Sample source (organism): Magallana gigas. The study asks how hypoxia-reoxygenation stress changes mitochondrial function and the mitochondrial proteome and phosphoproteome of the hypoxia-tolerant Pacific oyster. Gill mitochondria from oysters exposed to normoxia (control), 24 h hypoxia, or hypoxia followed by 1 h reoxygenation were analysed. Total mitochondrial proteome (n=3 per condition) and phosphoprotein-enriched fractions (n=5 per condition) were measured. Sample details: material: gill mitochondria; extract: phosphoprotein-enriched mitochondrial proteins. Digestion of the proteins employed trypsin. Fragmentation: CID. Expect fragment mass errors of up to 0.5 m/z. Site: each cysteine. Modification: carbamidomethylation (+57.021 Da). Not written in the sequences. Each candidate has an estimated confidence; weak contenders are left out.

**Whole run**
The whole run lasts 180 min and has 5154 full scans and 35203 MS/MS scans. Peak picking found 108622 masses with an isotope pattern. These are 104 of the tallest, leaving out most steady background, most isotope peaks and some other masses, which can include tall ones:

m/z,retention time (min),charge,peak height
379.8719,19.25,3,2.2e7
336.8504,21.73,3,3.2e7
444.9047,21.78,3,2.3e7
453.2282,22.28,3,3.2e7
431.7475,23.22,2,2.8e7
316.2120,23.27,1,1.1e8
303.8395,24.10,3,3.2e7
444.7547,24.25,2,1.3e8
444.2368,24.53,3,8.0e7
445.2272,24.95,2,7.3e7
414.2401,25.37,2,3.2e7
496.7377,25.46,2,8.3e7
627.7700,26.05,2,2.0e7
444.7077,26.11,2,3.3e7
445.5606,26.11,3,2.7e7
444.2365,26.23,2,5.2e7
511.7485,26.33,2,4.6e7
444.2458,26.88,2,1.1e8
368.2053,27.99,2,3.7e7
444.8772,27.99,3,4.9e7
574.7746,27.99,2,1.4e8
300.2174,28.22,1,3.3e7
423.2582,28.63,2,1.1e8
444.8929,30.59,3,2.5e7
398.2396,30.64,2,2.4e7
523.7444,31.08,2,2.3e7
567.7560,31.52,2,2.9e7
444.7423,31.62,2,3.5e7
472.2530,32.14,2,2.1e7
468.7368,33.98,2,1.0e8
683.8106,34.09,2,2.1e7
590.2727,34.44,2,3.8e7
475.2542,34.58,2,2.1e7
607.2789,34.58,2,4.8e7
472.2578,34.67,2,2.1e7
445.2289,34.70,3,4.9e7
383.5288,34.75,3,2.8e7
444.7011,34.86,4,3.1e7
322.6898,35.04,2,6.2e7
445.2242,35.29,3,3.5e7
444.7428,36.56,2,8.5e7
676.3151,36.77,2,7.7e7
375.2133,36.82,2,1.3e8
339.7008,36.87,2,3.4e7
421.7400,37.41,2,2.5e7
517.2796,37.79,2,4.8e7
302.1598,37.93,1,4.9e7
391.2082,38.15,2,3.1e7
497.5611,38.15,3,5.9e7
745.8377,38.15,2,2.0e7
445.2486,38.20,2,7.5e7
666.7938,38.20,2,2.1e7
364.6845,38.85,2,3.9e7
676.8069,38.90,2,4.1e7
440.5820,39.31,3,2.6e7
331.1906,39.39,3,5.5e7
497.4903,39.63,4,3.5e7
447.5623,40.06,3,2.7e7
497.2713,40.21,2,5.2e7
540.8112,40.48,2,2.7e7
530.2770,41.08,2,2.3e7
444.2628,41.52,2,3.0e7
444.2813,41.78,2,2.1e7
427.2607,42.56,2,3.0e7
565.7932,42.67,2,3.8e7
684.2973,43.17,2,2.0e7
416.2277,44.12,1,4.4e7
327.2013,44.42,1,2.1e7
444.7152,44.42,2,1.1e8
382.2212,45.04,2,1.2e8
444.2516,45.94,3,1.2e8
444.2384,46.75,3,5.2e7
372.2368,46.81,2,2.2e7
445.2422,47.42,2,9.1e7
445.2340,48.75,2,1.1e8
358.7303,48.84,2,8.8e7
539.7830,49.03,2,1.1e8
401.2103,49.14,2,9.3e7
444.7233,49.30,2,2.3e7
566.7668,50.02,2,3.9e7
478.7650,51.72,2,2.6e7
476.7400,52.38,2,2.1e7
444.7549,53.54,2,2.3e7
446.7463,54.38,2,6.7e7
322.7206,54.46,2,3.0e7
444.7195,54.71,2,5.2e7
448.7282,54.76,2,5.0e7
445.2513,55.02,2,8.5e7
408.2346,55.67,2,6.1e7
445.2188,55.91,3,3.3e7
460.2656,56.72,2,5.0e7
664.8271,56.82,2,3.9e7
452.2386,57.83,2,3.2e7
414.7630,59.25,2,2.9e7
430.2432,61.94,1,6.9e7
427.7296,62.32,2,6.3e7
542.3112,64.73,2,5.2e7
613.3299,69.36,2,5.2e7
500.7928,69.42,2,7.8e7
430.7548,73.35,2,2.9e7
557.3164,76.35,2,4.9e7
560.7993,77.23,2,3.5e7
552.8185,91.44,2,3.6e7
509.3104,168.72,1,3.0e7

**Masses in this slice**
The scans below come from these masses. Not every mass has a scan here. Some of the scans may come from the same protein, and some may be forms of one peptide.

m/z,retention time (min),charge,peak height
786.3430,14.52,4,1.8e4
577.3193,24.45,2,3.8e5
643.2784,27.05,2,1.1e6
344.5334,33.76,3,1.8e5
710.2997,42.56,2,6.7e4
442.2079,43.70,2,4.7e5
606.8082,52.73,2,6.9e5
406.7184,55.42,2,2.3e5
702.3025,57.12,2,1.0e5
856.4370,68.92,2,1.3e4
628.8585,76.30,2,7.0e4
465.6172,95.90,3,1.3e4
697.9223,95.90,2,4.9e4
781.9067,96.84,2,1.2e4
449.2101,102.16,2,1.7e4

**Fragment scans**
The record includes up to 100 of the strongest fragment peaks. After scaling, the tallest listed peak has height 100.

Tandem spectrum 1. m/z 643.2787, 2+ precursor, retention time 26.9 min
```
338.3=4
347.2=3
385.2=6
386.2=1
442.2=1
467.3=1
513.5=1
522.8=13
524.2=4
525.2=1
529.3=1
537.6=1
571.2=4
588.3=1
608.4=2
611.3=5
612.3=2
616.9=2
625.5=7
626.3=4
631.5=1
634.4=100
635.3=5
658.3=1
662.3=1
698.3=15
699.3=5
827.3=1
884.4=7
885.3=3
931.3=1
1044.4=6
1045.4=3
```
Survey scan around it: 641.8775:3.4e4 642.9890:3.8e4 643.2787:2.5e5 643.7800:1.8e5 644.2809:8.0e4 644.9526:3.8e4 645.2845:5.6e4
Hits:
* QICGESSGEYR	0.99
From: Lipoma HMGIC fusion partner-like 3 protein (A0A8W8LLZ8, Magallana gigas)
Ions assigned: 338.3 -> y2 +YR, 524.2 -> y4 +GE, 611.3 -> y5 +S, 698.3 -> y6 +S, 884.4 -> y8 +GE, 1044.4 -> y9 +C, 522.8 -> y9²⁺, 385.2 -> b3-NH3, 571.2 -> b5-NH3, 634.4 -> p-H2O²⁺, 386.2 -> b3-NH3 isotope, 525.2 -> y4 isotope, 612.3 -> y5 isotope, 699.3 -> y6 isotope, 885.3 -> y8 isotope, 1045.4 -> y9 isotope

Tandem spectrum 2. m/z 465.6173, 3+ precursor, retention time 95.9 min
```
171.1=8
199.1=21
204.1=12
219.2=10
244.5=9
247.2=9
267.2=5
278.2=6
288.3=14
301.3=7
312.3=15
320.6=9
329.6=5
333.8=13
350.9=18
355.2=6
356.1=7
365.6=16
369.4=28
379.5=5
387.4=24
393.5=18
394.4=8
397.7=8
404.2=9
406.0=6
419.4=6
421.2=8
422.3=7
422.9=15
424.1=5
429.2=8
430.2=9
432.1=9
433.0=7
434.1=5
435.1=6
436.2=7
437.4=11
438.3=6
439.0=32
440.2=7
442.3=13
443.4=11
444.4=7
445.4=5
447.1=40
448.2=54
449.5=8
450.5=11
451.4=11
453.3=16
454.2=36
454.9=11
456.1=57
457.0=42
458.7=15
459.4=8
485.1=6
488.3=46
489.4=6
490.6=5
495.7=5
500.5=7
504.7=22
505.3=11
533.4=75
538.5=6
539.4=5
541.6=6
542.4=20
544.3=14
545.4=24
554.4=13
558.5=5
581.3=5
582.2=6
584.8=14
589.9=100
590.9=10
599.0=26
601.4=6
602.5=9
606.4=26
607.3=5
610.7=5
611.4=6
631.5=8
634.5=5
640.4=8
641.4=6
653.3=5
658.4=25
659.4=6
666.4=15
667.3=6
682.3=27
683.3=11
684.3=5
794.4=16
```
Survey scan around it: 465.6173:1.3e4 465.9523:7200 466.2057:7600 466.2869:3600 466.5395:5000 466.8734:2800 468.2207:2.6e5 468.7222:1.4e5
Hits:
* VVIPQEAGLTVLR	0.99
From: Heat shock 70 kDa protein 12B (A0A8W8KNE7, Magallana gigas)
Ions assigned: 288.3 -> y2 +LR, 387.4 -> y3 +V, 488.3 -> y4 +T, 601.4 -> y5 +L, 658.4 -> y6 +G, 430.2 -> y8²⁺ +EA, 542.4 -> y10²⁺ +PQ, 599.0 -> y11²⁺ +I, 199.1 -> b2 +VV, 312.3 -> b3 +I, 666.4 -> b6 +PQE, 333.8 -> b6²⁺, 369.4 -> b7²⁺ +A, 794.4 -> b8 +G, 454.2 -> b9²⁺ +L, 504.7 -> b10²⁺ +T, 554.4 -> b11²⁺ +V, 171.1 -> a2, 489.4 -> y4 isotope, 659.4 -> y6 isotope, 667.3 -> b6 isotope

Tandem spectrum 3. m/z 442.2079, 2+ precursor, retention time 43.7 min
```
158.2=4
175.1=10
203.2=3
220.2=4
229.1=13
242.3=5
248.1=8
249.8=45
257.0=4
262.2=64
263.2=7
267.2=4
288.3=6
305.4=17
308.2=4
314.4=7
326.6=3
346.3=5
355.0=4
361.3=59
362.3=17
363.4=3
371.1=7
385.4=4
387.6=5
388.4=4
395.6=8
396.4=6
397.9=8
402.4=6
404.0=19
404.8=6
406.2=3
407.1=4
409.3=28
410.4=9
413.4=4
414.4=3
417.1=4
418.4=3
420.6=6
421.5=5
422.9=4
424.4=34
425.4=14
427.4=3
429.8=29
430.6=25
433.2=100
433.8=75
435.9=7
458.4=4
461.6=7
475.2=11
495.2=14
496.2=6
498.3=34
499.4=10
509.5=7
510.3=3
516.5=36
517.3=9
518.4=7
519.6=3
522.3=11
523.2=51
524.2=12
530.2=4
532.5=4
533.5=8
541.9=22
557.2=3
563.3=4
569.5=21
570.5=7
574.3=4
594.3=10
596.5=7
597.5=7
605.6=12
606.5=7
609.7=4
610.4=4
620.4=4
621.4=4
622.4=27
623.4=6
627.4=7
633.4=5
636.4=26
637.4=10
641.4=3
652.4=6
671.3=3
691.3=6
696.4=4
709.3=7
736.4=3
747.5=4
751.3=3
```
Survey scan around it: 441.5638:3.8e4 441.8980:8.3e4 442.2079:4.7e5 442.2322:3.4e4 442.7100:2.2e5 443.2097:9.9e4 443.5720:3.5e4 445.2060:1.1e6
Hits:
* CSNLFSR	0.90
From: Heat shock 70 kDa protein 12B (A0A8W8KNE7, Magallana gigas)
Ions assigned: 175.1 -> y1 +R, 262.2 -> y2 +S, 409.3 -> y3 +F, 522.3 -> y4 +L, 636.4 -> y5 +N, 248.1 -> b2 +CS, 475.2 -> b4 +NL, 622.4 -> b5 +F, 709.3 -> b6 +S, 691.3 -> b6-H2O, 220.2 -> a2, 594.3 -> a5, 433.2 -> p-H2O²⁺, 410.4 -> y3 isotope, 623.4 -> b5 isotope, 637.4 -> y5 isotope

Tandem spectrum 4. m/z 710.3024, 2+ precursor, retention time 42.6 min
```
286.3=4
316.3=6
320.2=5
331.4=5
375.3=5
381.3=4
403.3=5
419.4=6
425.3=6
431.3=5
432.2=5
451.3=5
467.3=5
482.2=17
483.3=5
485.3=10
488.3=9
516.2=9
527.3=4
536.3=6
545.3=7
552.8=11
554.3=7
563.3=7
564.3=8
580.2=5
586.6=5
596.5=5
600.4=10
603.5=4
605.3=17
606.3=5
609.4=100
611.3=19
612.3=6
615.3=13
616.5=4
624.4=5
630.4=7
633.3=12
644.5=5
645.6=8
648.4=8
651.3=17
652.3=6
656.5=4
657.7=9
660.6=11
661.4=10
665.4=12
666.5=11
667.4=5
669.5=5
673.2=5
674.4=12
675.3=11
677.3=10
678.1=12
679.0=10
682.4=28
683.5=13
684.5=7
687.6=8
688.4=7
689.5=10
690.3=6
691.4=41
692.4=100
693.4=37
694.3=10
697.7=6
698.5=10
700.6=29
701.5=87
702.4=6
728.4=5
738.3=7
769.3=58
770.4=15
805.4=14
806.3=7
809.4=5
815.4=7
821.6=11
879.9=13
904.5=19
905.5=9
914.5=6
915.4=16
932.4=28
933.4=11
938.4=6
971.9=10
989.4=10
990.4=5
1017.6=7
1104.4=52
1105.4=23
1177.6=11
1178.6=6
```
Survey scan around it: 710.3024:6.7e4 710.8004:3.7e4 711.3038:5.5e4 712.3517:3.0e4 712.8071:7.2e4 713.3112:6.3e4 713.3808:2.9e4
Hits:
* SDLN[Deamidated]GYSAETM[Oxidation]SK	0.98
From: Lipoma HMGIC fusion partner-like 3 protein (A0A8W8LLZ8, Magallana gigas)
Ions assigned: 381.3 -> y3 +M[Oxidation]SK, 482.2 -> y4 +T, 611.3 -> y5 +E, 682.4 -> y6 +A, 769.3 -> y7 +S, 932.4 -> y8 +Y, 989.4 -> y9 +G, 1104.4 -> y10 +N[Deamidated], 552.8 -> y10²⁺, 609.4 -> y11²⁺ +L, 431.3 -> b4, 488.3 -> b5 +G, 651.3 -> b6 +Y, 738.3 -> b7 +S, 809.4 -> b8 +A, 938.4 -> b9 +E, 914.5 -> y8-H2O, 633.3 -> b6-H2O, 403.3 -> a4, 701.5 -> p-H2O²⁺, 483.3 -> y4 isotope, 612.3 -> y5 isotope, 652.3 -> b6 isotope, 683.5 -> y6 isotope, 770.4 -> y7 isotope, 933.4 -> y8 isotope, 990.4 -> y9 isotope, 1105.4 -> y10 isotope

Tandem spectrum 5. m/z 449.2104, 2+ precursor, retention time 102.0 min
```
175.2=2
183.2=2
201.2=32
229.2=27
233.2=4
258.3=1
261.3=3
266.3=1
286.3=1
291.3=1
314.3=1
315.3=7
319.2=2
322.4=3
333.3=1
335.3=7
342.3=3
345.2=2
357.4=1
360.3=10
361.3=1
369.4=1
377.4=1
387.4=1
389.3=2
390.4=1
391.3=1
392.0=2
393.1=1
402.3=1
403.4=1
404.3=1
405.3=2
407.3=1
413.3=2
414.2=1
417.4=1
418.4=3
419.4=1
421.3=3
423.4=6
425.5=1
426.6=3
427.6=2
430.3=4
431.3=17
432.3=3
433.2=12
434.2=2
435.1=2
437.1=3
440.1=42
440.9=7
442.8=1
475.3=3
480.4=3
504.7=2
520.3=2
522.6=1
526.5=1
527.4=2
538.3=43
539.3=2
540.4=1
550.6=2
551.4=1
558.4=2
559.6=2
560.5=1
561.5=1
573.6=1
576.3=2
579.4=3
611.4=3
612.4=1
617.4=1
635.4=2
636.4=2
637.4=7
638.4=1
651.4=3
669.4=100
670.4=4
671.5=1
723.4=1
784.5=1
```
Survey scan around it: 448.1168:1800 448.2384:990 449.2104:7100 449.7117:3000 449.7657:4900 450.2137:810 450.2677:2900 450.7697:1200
Hits:
* DLMDTFR	0.99
From: a variant or close relative of Heat shock 70 kDa protein 12B (A0A8W8KNE7, Magallana gigas)
Ions assigned: 322.4 -> y2 +FR, 423.4 -> y3 +T, 538.3 -> y4 +D, 669.4 -> y5 +M, 335.3 -> y5²⁺, 392.0 -> y6²⁺ +L, 229.2 -> b2 +DL, 360.3 -> b3 +M, 475.3 -> b4 +D, 651.4 -> y5-H2O, 342.3 -> b3-H2O, 201.2 -> a2, 440.1 -> p-H2O²⁺, 361.3 -> b3 isotope, 539.3 -> y4 isotope, 670.4 -> y5 isotope

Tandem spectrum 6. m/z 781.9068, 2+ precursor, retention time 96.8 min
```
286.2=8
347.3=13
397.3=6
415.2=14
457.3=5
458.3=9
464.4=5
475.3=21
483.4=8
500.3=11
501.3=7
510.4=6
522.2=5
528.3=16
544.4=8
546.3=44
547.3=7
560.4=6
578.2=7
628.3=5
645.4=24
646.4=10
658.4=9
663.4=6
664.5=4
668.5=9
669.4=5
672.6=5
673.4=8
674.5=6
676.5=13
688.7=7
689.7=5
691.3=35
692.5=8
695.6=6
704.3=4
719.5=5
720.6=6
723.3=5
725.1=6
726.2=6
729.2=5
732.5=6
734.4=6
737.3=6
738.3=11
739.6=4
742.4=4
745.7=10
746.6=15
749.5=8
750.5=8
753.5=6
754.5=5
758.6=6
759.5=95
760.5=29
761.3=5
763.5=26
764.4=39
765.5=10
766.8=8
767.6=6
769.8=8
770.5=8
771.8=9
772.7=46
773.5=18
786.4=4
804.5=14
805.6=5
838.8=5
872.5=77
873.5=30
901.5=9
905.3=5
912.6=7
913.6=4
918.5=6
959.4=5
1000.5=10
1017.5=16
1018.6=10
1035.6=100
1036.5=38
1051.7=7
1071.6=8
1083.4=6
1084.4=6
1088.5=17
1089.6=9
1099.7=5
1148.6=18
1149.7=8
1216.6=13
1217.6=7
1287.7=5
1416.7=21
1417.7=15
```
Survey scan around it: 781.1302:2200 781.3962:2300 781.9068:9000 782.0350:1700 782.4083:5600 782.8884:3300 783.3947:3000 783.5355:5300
Hits:
* IGDELYLNVAQAEK	0.99
From: Heat shock 70 kDa protein 12B (A0A8W8KNE7, Magallana gigas)
Ions assigned: 347.3 -> y3 +AEK, 475.3 -> y4 +Q, 546.3 -> y5 +A, 645.4 -> y6 +V, 759.5 -> y7 +N, 872.5 -> y8 +L, 1035.6 -> y9 +Y, 1148.6 -> y10 +L, 286.2 -> b3 +IGD, 415.2 -> b4 +E, 528.3 -> b5 +L, 691.3 -> b6 +Y, 804.5 -> b7 +L, 918.5 -> b8 +N, 1017.5 -> b9 +V, 1088.5 -> b10 +A, 1216.6 -> b11 +Q, 1287.7 -> b12 +A, 1416.7 -> b13 +E, 457.3 -> y4-H2O, 458.3 -> y4-NH3, 628.3 -> y6-NH3, 742.4 -> y7-NH3, 397.3 -> b4-H2O, 510.4 -> b5-H2O, 673.4 -> b6-H2O, 786.4 -> b7-H2O, 901.5 -> b8-NH3, 1000.5 -> b9-NH3, 1071.6 -> b10-NH3, 500.3 -> a5, 663.4 -> a6, 772.7 -> p-H2O²⁺, 547.3 -> y5 isotope, 646.4 -> y6 isotope, 692.5 -> b6 isotope, 760.5 -> y7 isotope, 805.6 -> b7 isotope, 873.5 -> y8 isotope, 1036.5 -> y9 isotope, 1089.6 -> b10 isotope, 1149.7 -> y10 isotope, 1217.6 -> b11 isotope, 1417.7 -> b13 isotope

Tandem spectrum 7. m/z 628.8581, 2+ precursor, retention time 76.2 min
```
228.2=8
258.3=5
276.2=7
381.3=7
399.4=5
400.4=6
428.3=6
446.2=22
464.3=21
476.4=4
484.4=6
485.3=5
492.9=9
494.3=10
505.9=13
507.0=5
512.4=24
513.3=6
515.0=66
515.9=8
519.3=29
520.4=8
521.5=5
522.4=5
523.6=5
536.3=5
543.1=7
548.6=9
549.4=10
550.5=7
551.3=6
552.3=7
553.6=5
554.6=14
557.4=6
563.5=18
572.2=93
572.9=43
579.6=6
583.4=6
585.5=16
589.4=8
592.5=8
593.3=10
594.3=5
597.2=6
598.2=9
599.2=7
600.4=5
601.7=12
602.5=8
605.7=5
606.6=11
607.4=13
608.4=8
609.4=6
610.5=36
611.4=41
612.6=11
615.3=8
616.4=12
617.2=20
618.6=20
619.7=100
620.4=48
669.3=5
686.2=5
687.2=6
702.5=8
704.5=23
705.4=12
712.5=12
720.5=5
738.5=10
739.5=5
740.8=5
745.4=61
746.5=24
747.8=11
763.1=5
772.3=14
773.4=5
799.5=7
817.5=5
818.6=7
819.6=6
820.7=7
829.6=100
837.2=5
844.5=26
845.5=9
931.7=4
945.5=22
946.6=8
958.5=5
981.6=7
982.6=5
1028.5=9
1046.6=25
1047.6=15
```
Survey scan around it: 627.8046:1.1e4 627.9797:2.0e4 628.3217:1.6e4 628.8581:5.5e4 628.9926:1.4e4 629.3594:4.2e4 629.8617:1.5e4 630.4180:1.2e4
Hits:
* LPTTVLLNEEK	0.99
From: Heat shock 70 kDa protein 12B (A0A8W8KNE7, Magallana gigas)
Ions assigned: 276.2 -> y2 +EK, 519.3 -> y4 +NE, 745.4 -> y6 +LL, 844.5 -> y7 +V, 945.5 -> y8 +T, 1046.6 -> y9 +T, 572.2 -> y10²⁺ +P, 512.4 -> b5, 738.5 -> b7 +LL, 981.6 -> b9 +NE, 615.3 -> y5-NH3, 515.0 -> y9-H2O²⁺, 494.3 -> b5-H2O, 607.4 -> b6-H2O, 720.5 -> b7-H2O, 484.4 -> a5, 619.7 -> p-H2O²⁺, 513.3 -> b5 isotope, 520.4 -> y4 isotope, 739.5 -> b7 isotope, 746.5 -> y6 isotope, 845.5 -> y7 isotope, 946.6 -> y8 isotope, 982.6 -> b9 isotope, 1047.6 -> y9 isotope

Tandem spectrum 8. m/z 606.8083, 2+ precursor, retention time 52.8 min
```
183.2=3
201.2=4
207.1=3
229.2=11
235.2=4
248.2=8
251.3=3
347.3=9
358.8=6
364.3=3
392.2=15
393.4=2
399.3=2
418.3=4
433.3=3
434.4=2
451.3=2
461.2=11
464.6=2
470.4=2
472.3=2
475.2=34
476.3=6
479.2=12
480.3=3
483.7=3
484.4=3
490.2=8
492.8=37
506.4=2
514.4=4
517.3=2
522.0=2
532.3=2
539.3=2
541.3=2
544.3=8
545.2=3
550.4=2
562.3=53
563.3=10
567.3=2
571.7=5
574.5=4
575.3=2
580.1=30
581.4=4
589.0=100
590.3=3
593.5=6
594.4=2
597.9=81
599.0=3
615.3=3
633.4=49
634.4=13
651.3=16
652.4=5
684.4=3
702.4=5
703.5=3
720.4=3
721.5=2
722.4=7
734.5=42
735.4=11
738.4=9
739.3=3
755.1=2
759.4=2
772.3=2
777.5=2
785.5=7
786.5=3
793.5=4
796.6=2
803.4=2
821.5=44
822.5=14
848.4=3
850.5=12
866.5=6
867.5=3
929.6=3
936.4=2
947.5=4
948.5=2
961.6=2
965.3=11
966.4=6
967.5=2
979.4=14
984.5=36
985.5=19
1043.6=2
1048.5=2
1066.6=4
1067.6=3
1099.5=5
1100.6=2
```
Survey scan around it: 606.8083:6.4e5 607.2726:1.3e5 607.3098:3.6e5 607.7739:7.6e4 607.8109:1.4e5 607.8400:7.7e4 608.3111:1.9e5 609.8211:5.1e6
Hits:
* LDYSTASGAVTK	0.99
From: Lipoma HMGIC fusion partner-like 3 protein (A0A8W8LLZ8, Magallana gigas)
Ions assigned: 248.2 -> y2 +TK, 347.3 -> y3 +V, 418.3 -> y4 +A, 475.2 -> y5 +G, 562.3 -> y6 +S, 633.4 -> y7 +A, 734.5 -> y8 +T, 821.5 -> y9 +S, 984.5 -> y10 +Y, 492.8 -> y10²⁺, 1099.5 -> y11 +D, 229.2 -> b2 +LD, 392.2 -> b3 +Y, 479.2 -> b4 +S, 580.1 -> b5 +T, 651.3 -> b6 +A, 738.4 -> b7 +S, 866.5 -> b9 +GA, 965.3 -> b10 +V, 1066.6 -> b11 +T, 544.3 -> y6-H2O, 615.3 -> y7-H2O, 803.4 -> y9-H2O, 461.2 -> b4-H2O, 720.4 -> b7-H2O, 848.4 -> b9-H2O, 947.5 -> b10-H2O, 1048.5 -> b11-H2O, 201.2 -> a2, 597.9 -> p-H2O²⁺, 393.4 -> b3 isotope, 476.3 -> y5 isotope, 480.3 -> b4 isotope, 563.3 -> y6 isotope, 634.4 -> y7 isotope, 652.4 -> b6 isotope, 721.5 -> b7-H2O isotope, 735.4 -> y8 isotope, 739.3 -> b7 isotope, 822.5 -> y9 isotope, 867.5 -> b9 isotope, 948.5 -> b10-H2O isotope, 966.4 -> b10 isotope, 985.5 -> y10 isotope, 1100.6 -> y11 isotope

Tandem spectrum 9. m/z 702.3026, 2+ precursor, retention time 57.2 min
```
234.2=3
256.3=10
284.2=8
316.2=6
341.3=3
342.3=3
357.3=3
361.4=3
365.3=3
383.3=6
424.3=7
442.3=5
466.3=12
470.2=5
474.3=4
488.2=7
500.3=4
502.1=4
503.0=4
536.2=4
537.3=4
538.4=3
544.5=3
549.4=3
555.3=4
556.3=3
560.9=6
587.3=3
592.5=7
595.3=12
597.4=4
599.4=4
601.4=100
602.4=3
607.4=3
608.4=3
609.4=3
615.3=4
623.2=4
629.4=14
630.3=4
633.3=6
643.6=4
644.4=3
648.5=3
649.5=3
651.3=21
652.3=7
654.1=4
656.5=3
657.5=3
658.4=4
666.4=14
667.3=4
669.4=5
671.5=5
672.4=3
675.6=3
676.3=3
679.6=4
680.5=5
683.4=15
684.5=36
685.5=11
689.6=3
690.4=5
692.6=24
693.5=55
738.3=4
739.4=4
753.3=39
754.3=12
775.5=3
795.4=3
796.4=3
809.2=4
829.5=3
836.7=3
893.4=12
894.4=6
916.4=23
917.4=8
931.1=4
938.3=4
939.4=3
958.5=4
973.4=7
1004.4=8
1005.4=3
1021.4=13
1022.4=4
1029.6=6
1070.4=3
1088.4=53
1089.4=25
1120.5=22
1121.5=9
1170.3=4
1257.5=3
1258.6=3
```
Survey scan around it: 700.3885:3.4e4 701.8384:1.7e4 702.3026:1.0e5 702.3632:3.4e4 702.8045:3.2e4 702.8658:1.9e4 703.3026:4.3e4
Against scan 4, the neutral mass is about 16.00 Da lighter. Recurring here: scan 4's b5, b6, b7 and b9. Moved by the same mass: that scan's y3 to 365.3, y4 to 466.3, y5 to 595.3, y6 to 666.4, y7 to 753.3.
Hits:
* SDLN[Deamidated]GYSAETMSK	0.99
From: Lipoma HMGIC fusion partner-like 3 protein (A0A8W8LLZ8, Magallana gigas)
Ions assigned: 234.2 -> y2 +SK, 365.3 -> y3 +M, 466.3 -> y4 +T, 595.3 -> y5 +E, 666.4 -> y6 +A, 753.3 -> y7 +S, 916.4 -> y8 +Y, 973.4 -> y9 +G, 1088.4 -> y10 +N[Deamidated], 601.4 -> y11²⁺ +L, 316.2 -> b3 +SDL, 488.2 -> b5 +N[Deamidated]G, 651.3 -> b6 +Y, 738.3 -> b7 +S, 938.3 -> b9 +AE, 1257.5 -> b12 +TMS, 470.2 -> b5-H2O, 633.3 -> b6-H2O, 1021.4 -> b10-H2O, 693.5 -> p-H2O²⁺, 652.3 -> b6 isotope, 667.3 -> y6 isotope, 754.3 -> y7 isotope, 917.4 -> y8 isotope, 939.4 -> b9 isotope, 1089.4 -> y10 isotope, 1258.6 -> b12 isotope

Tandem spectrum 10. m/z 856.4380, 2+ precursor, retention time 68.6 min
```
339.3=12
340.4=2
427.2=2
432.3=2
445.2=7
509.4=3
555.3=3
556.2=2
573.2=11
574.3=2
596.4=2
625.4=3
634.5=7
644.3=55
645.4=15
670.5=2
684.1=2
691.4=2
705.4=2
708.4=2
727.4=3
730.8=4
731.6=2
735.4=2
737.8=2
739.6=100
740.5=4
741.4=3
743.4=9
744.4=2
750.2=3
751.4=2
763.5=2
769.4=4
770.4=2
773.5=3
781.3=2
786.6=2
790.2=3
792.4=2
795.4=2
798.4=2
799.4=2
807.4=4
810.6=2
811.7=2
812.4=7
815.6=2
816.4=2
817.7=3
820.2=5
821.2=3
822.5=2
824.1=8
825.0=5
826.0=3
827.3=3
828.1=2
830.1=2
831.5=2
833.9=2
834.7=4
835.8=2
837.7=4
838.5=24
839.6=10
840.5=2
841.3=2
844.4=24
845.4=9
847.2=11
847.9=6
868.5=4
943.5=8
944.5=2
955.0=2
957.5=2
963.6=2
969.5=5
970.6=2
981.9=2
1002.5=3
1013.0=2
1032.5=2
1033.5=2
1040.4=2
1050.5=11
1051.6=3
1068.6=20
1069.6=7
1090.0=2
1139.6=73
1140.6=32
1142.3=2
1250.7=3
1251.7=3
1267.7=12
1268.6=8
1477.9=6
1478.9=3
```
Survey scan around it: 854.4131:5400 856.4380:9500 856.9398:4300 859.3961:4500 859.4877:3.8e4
Hits:
* SM[Oxidation]PIQPVVTVPDQER	0.99
From: Lipoma HMGIC fusion partner-like 3 protein (A0A8W8LLZ8, Magallana gigas)
Ions assigned: 432.3 -> y3 +QER, 644.3 -> y5 +PD, 743.4 -> y6 +V, 844.4 -> y7 +T, 943.5 -> y8 +V, 1139.6 -> y10 +PV, 1267.7 -> y11 +Q, 634.5 -> y11²⁺, 1477.9 -> y13 +PI, 739.6 -> y13²⁺, 445.2 -> b4, 573.2 -> b5 +Q, 769.4 -> b7 +PV, 868.5 -> b8 +V, 969.5 -> b9 +T, 1068.6 -> b10 +V, 1250.7 -> y11-NH3, 427.2 -> b4-H2O, 555.3 -> b5-H2O, 1050.5 -> b10-H2O, 847.2 -> p-H2O²⁺, 574.3 -> b5 isotope, 645.4 -> y5 isotope, 744.4 -> y6 isotope, 770.4 -> b7 isotope, 845.4 -> y7 isotope, 944.5 -> y8 isotope, 970.6 -> b9 isotope, 1069.6 -> b10 isotope, 1140.6 -> y10 isotope, 1251.7 -> y11-NH3 isotope, 1268.6 -> y11 isotope, 1478.9 -> y13 isotope

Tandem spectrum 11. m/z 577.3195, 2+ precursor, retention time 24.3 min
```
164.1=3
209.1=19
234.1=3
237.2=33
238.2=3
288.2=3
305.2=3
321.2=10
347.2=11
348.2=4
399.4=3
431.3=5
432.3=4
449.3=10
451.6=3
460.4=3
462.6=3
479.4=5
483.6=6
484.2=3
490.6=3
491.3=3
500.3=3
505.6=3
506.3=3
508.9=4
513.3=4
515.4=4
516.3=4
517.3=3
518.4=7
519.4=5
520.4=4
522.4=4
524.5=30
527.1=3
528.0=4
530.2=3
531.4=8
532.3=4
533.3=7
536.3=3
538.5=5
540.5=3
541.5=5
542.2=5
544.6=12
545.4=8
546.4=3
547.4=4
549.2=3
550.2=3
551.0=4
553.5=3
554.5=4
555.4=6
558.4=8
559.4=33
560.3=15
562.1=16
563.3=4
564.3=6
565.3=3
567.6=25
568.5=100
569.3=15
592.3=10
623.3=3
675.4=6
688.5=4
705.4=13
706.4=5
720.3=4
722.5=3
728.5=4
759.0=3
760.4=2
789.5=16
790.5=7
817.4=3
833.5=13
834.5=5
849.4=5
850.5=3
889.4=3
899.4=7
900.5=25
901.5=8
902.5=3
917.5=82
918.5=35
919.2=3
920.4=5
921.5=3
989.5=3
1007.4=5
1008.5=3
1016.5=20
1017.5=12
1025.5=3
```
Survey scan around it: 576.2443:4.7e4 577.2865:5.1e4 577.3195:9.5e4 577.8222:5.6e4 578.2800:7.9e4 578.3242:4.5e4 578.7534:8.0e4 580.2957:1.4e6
Hits:
* HVQNLLQSSK	0.99
From: Heat shock 70 kDa protein 12B (A0A8W8KNE7, Magallana gigas)
Ions assigned: 234.1 -> y2 +SK, 321.2 -> y3 +S, 449.3 -> y4 +Q, 675.4 -> y6 +LL, 789.5 -> y7 +N, 917.5 -> y8 +Q, 1016.5 -> y9 +V, 237.2 -> b2 +HV, 592.3 -> b5 +QNL, 705.4 -> b6 +L, 833.5 -> b7 +Q, 920.4 -> b8 +S, 1007.4 -> b9 +S, 431.3 -> y4-H2O, 900.5 -> y8-NH3, 347.2 -> b3-H2O, 688.5 -> b6-NH3, 989.5 -> b9-H2O, 209.1 -> a2, 568.5 -> p-H2O²⁺, 706.4 -> b6 isotope, 790.5 -> y7 isotope, 834.5 -> b7 isotope, 901.5 -> y8-NH3 isotope, 918.5 -> y8 isotope, 921.5 -> b8 isotope, 1008.5 -> b9 isotope, 1017.5 -> y9 isotope

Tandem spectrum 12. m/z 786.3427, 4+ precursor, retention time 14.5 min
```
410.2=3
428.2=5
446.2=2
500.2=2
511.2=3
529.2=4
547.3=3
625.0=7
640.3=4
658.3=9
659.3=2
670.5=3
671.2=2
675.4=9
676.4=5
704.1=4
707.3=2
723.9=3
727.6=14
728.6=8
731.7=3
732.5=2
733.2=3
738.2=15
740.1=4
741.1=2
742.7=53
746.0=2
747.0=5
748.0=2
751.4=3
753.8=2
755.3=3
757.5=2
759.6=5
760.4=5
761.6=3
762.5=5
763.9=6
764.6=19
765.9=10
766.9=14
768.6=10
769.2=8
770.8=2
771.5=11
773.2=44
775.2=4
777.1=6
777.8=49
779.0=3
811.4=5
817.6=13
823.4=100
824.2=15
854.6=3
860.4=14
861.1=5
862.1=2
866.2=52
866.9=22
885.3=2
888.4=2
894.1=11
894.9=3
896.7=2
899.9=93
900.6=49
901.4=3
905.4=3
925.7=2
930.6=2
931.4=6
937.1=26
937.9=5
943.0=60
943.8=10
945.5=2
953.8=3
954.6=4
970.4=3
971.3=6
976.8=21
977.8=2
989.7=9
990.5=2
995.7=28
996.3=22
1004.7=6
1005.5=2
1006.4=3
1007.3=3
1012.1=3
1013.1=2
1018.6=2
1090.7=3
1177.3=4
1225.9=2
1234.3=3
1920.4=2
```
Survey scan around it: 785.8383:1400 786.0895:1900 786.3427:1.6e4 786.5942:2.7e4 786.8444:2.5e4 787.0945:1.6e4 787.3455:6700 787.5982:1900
Hits: unknown

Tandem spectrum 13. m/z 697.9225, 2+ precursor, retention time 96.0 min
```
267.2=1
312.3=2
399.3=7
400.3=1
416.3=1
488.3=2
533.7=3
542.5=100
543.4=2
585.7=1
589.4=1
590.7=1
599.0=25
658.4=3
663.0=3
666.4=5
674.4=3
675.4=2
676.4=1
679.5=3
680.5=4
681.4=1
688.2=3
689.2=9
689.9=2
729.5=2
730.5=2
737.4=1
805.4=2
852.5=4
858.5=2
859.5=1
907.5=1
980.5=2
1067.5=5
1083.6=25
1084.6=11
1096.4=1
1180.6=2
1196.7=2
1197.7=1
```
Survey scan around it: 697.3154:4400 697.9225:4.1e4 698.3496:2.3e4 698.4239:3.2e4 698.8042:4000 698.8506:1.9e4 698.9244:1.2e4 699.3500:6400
Same neutral mass as scan 2, at another charge and at about the same time. The peaks in common include scan 2's b3, b6, y4, y6, y10²⁺ and y11²⁺.
Hits:
* VVIPQEAGLTVLR	0.99
From: Heat shock 70 kDa protein 12B (A0A8W8KNE7, Magallana gigas)
Ions assigned: 488.3 -> y4, 658.4 -> y6 +GL, 729.5 -> y7 +A, 858.5 -> y8 +E, 1083.6 -> y10 +PQ, 542.5 -> y10²⁺, 1196.7 -> y11 +I, 599.0 -> y11²⁺, 312.3 -> b3 +VVI, 666.4 -> b6 +PQE, 737.4 -> b7 +A, 907.5 -> b9 +GL, 689.2 -> p-H2O²⁺, 859.5 -> y8 isotope, 1084.6 -> y10 isotope, 1197.7 -> y11 isotope

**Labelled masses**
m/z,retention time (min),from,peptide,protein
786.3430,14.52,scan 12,unknown,-
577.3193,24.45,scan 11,HVQNLLQSSK,Heat shock 70 kDa protein 12B (A0A8W8KNE7)
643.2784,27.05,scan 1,QICGESSGEYR,Lipoma HMGIC fusion partner-like 3 protein (A0A8W8LLZ8)
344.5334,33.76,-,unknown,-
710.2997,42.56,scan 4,SDLN[Deamidated]GYSAETM[Oxidation]SK,Lipoma HMGIC fusion partner-like 3 protein (A0A8W8LLZ8)
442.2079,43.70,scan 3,CSNLFSR,Heat shock 70 kDa protein 12B (A0A8W8KNE7)
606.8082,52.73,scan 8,LDYSTASGAVTK,Lipoma HMGIC fusion partner-like 3 protein (A0A8W8LLZ8)
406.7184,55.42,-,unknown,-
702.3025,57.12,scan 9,SDLN[Deamidated]GYSAETMSK,Lipoma HMGIC fusion partner-like 3 protein (A0A8W8LLZ8)
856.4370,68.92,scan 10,SM[Oxidation]PIQPVVTVPDQER,Lipoma HMGIC fusion partner-like 3 protein (A0A8W8LLZ8)
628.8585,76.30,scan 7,LPTTVLLNEEK,Heat shock 70 kDa protein 12B (A0A8W8KNE7)
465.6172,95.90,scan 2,VVIPQEAGLTVLR,Heat shock 70 kDa protein 12B (A0A8W8KNE7)
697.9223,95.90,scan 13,VVIPQEAGLTVLR,Heat shock 70 kDa protein 12B (A0A8W8KNE7)
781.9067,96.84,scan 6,IGDELYLNVAQAEK,Heat shock 70 kDa protein 12B (A0A8W8KNE7)
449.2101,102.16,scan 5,DLMDTFR,a variant or close relative of Heat shock 70 kDa protein 12B (A0A8W8KNE7)

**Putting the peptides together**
- Scans 1, 4, 8, 9 and 10: 4 peptides of Lipoma HMGIC fusion partner-like 3 protein (A0A8W8LLZ8, Magallana gigas). These scans cover residues 158-168, 205-229 and 231-245 of its 266 residues.
- Scans 2, 3, 5, 6, 7, 11 and 13: 6 peptides of Heat shock 70 kDa protein 12B (A0A8W8KNE7, Magallana gigas) or of its close relatives.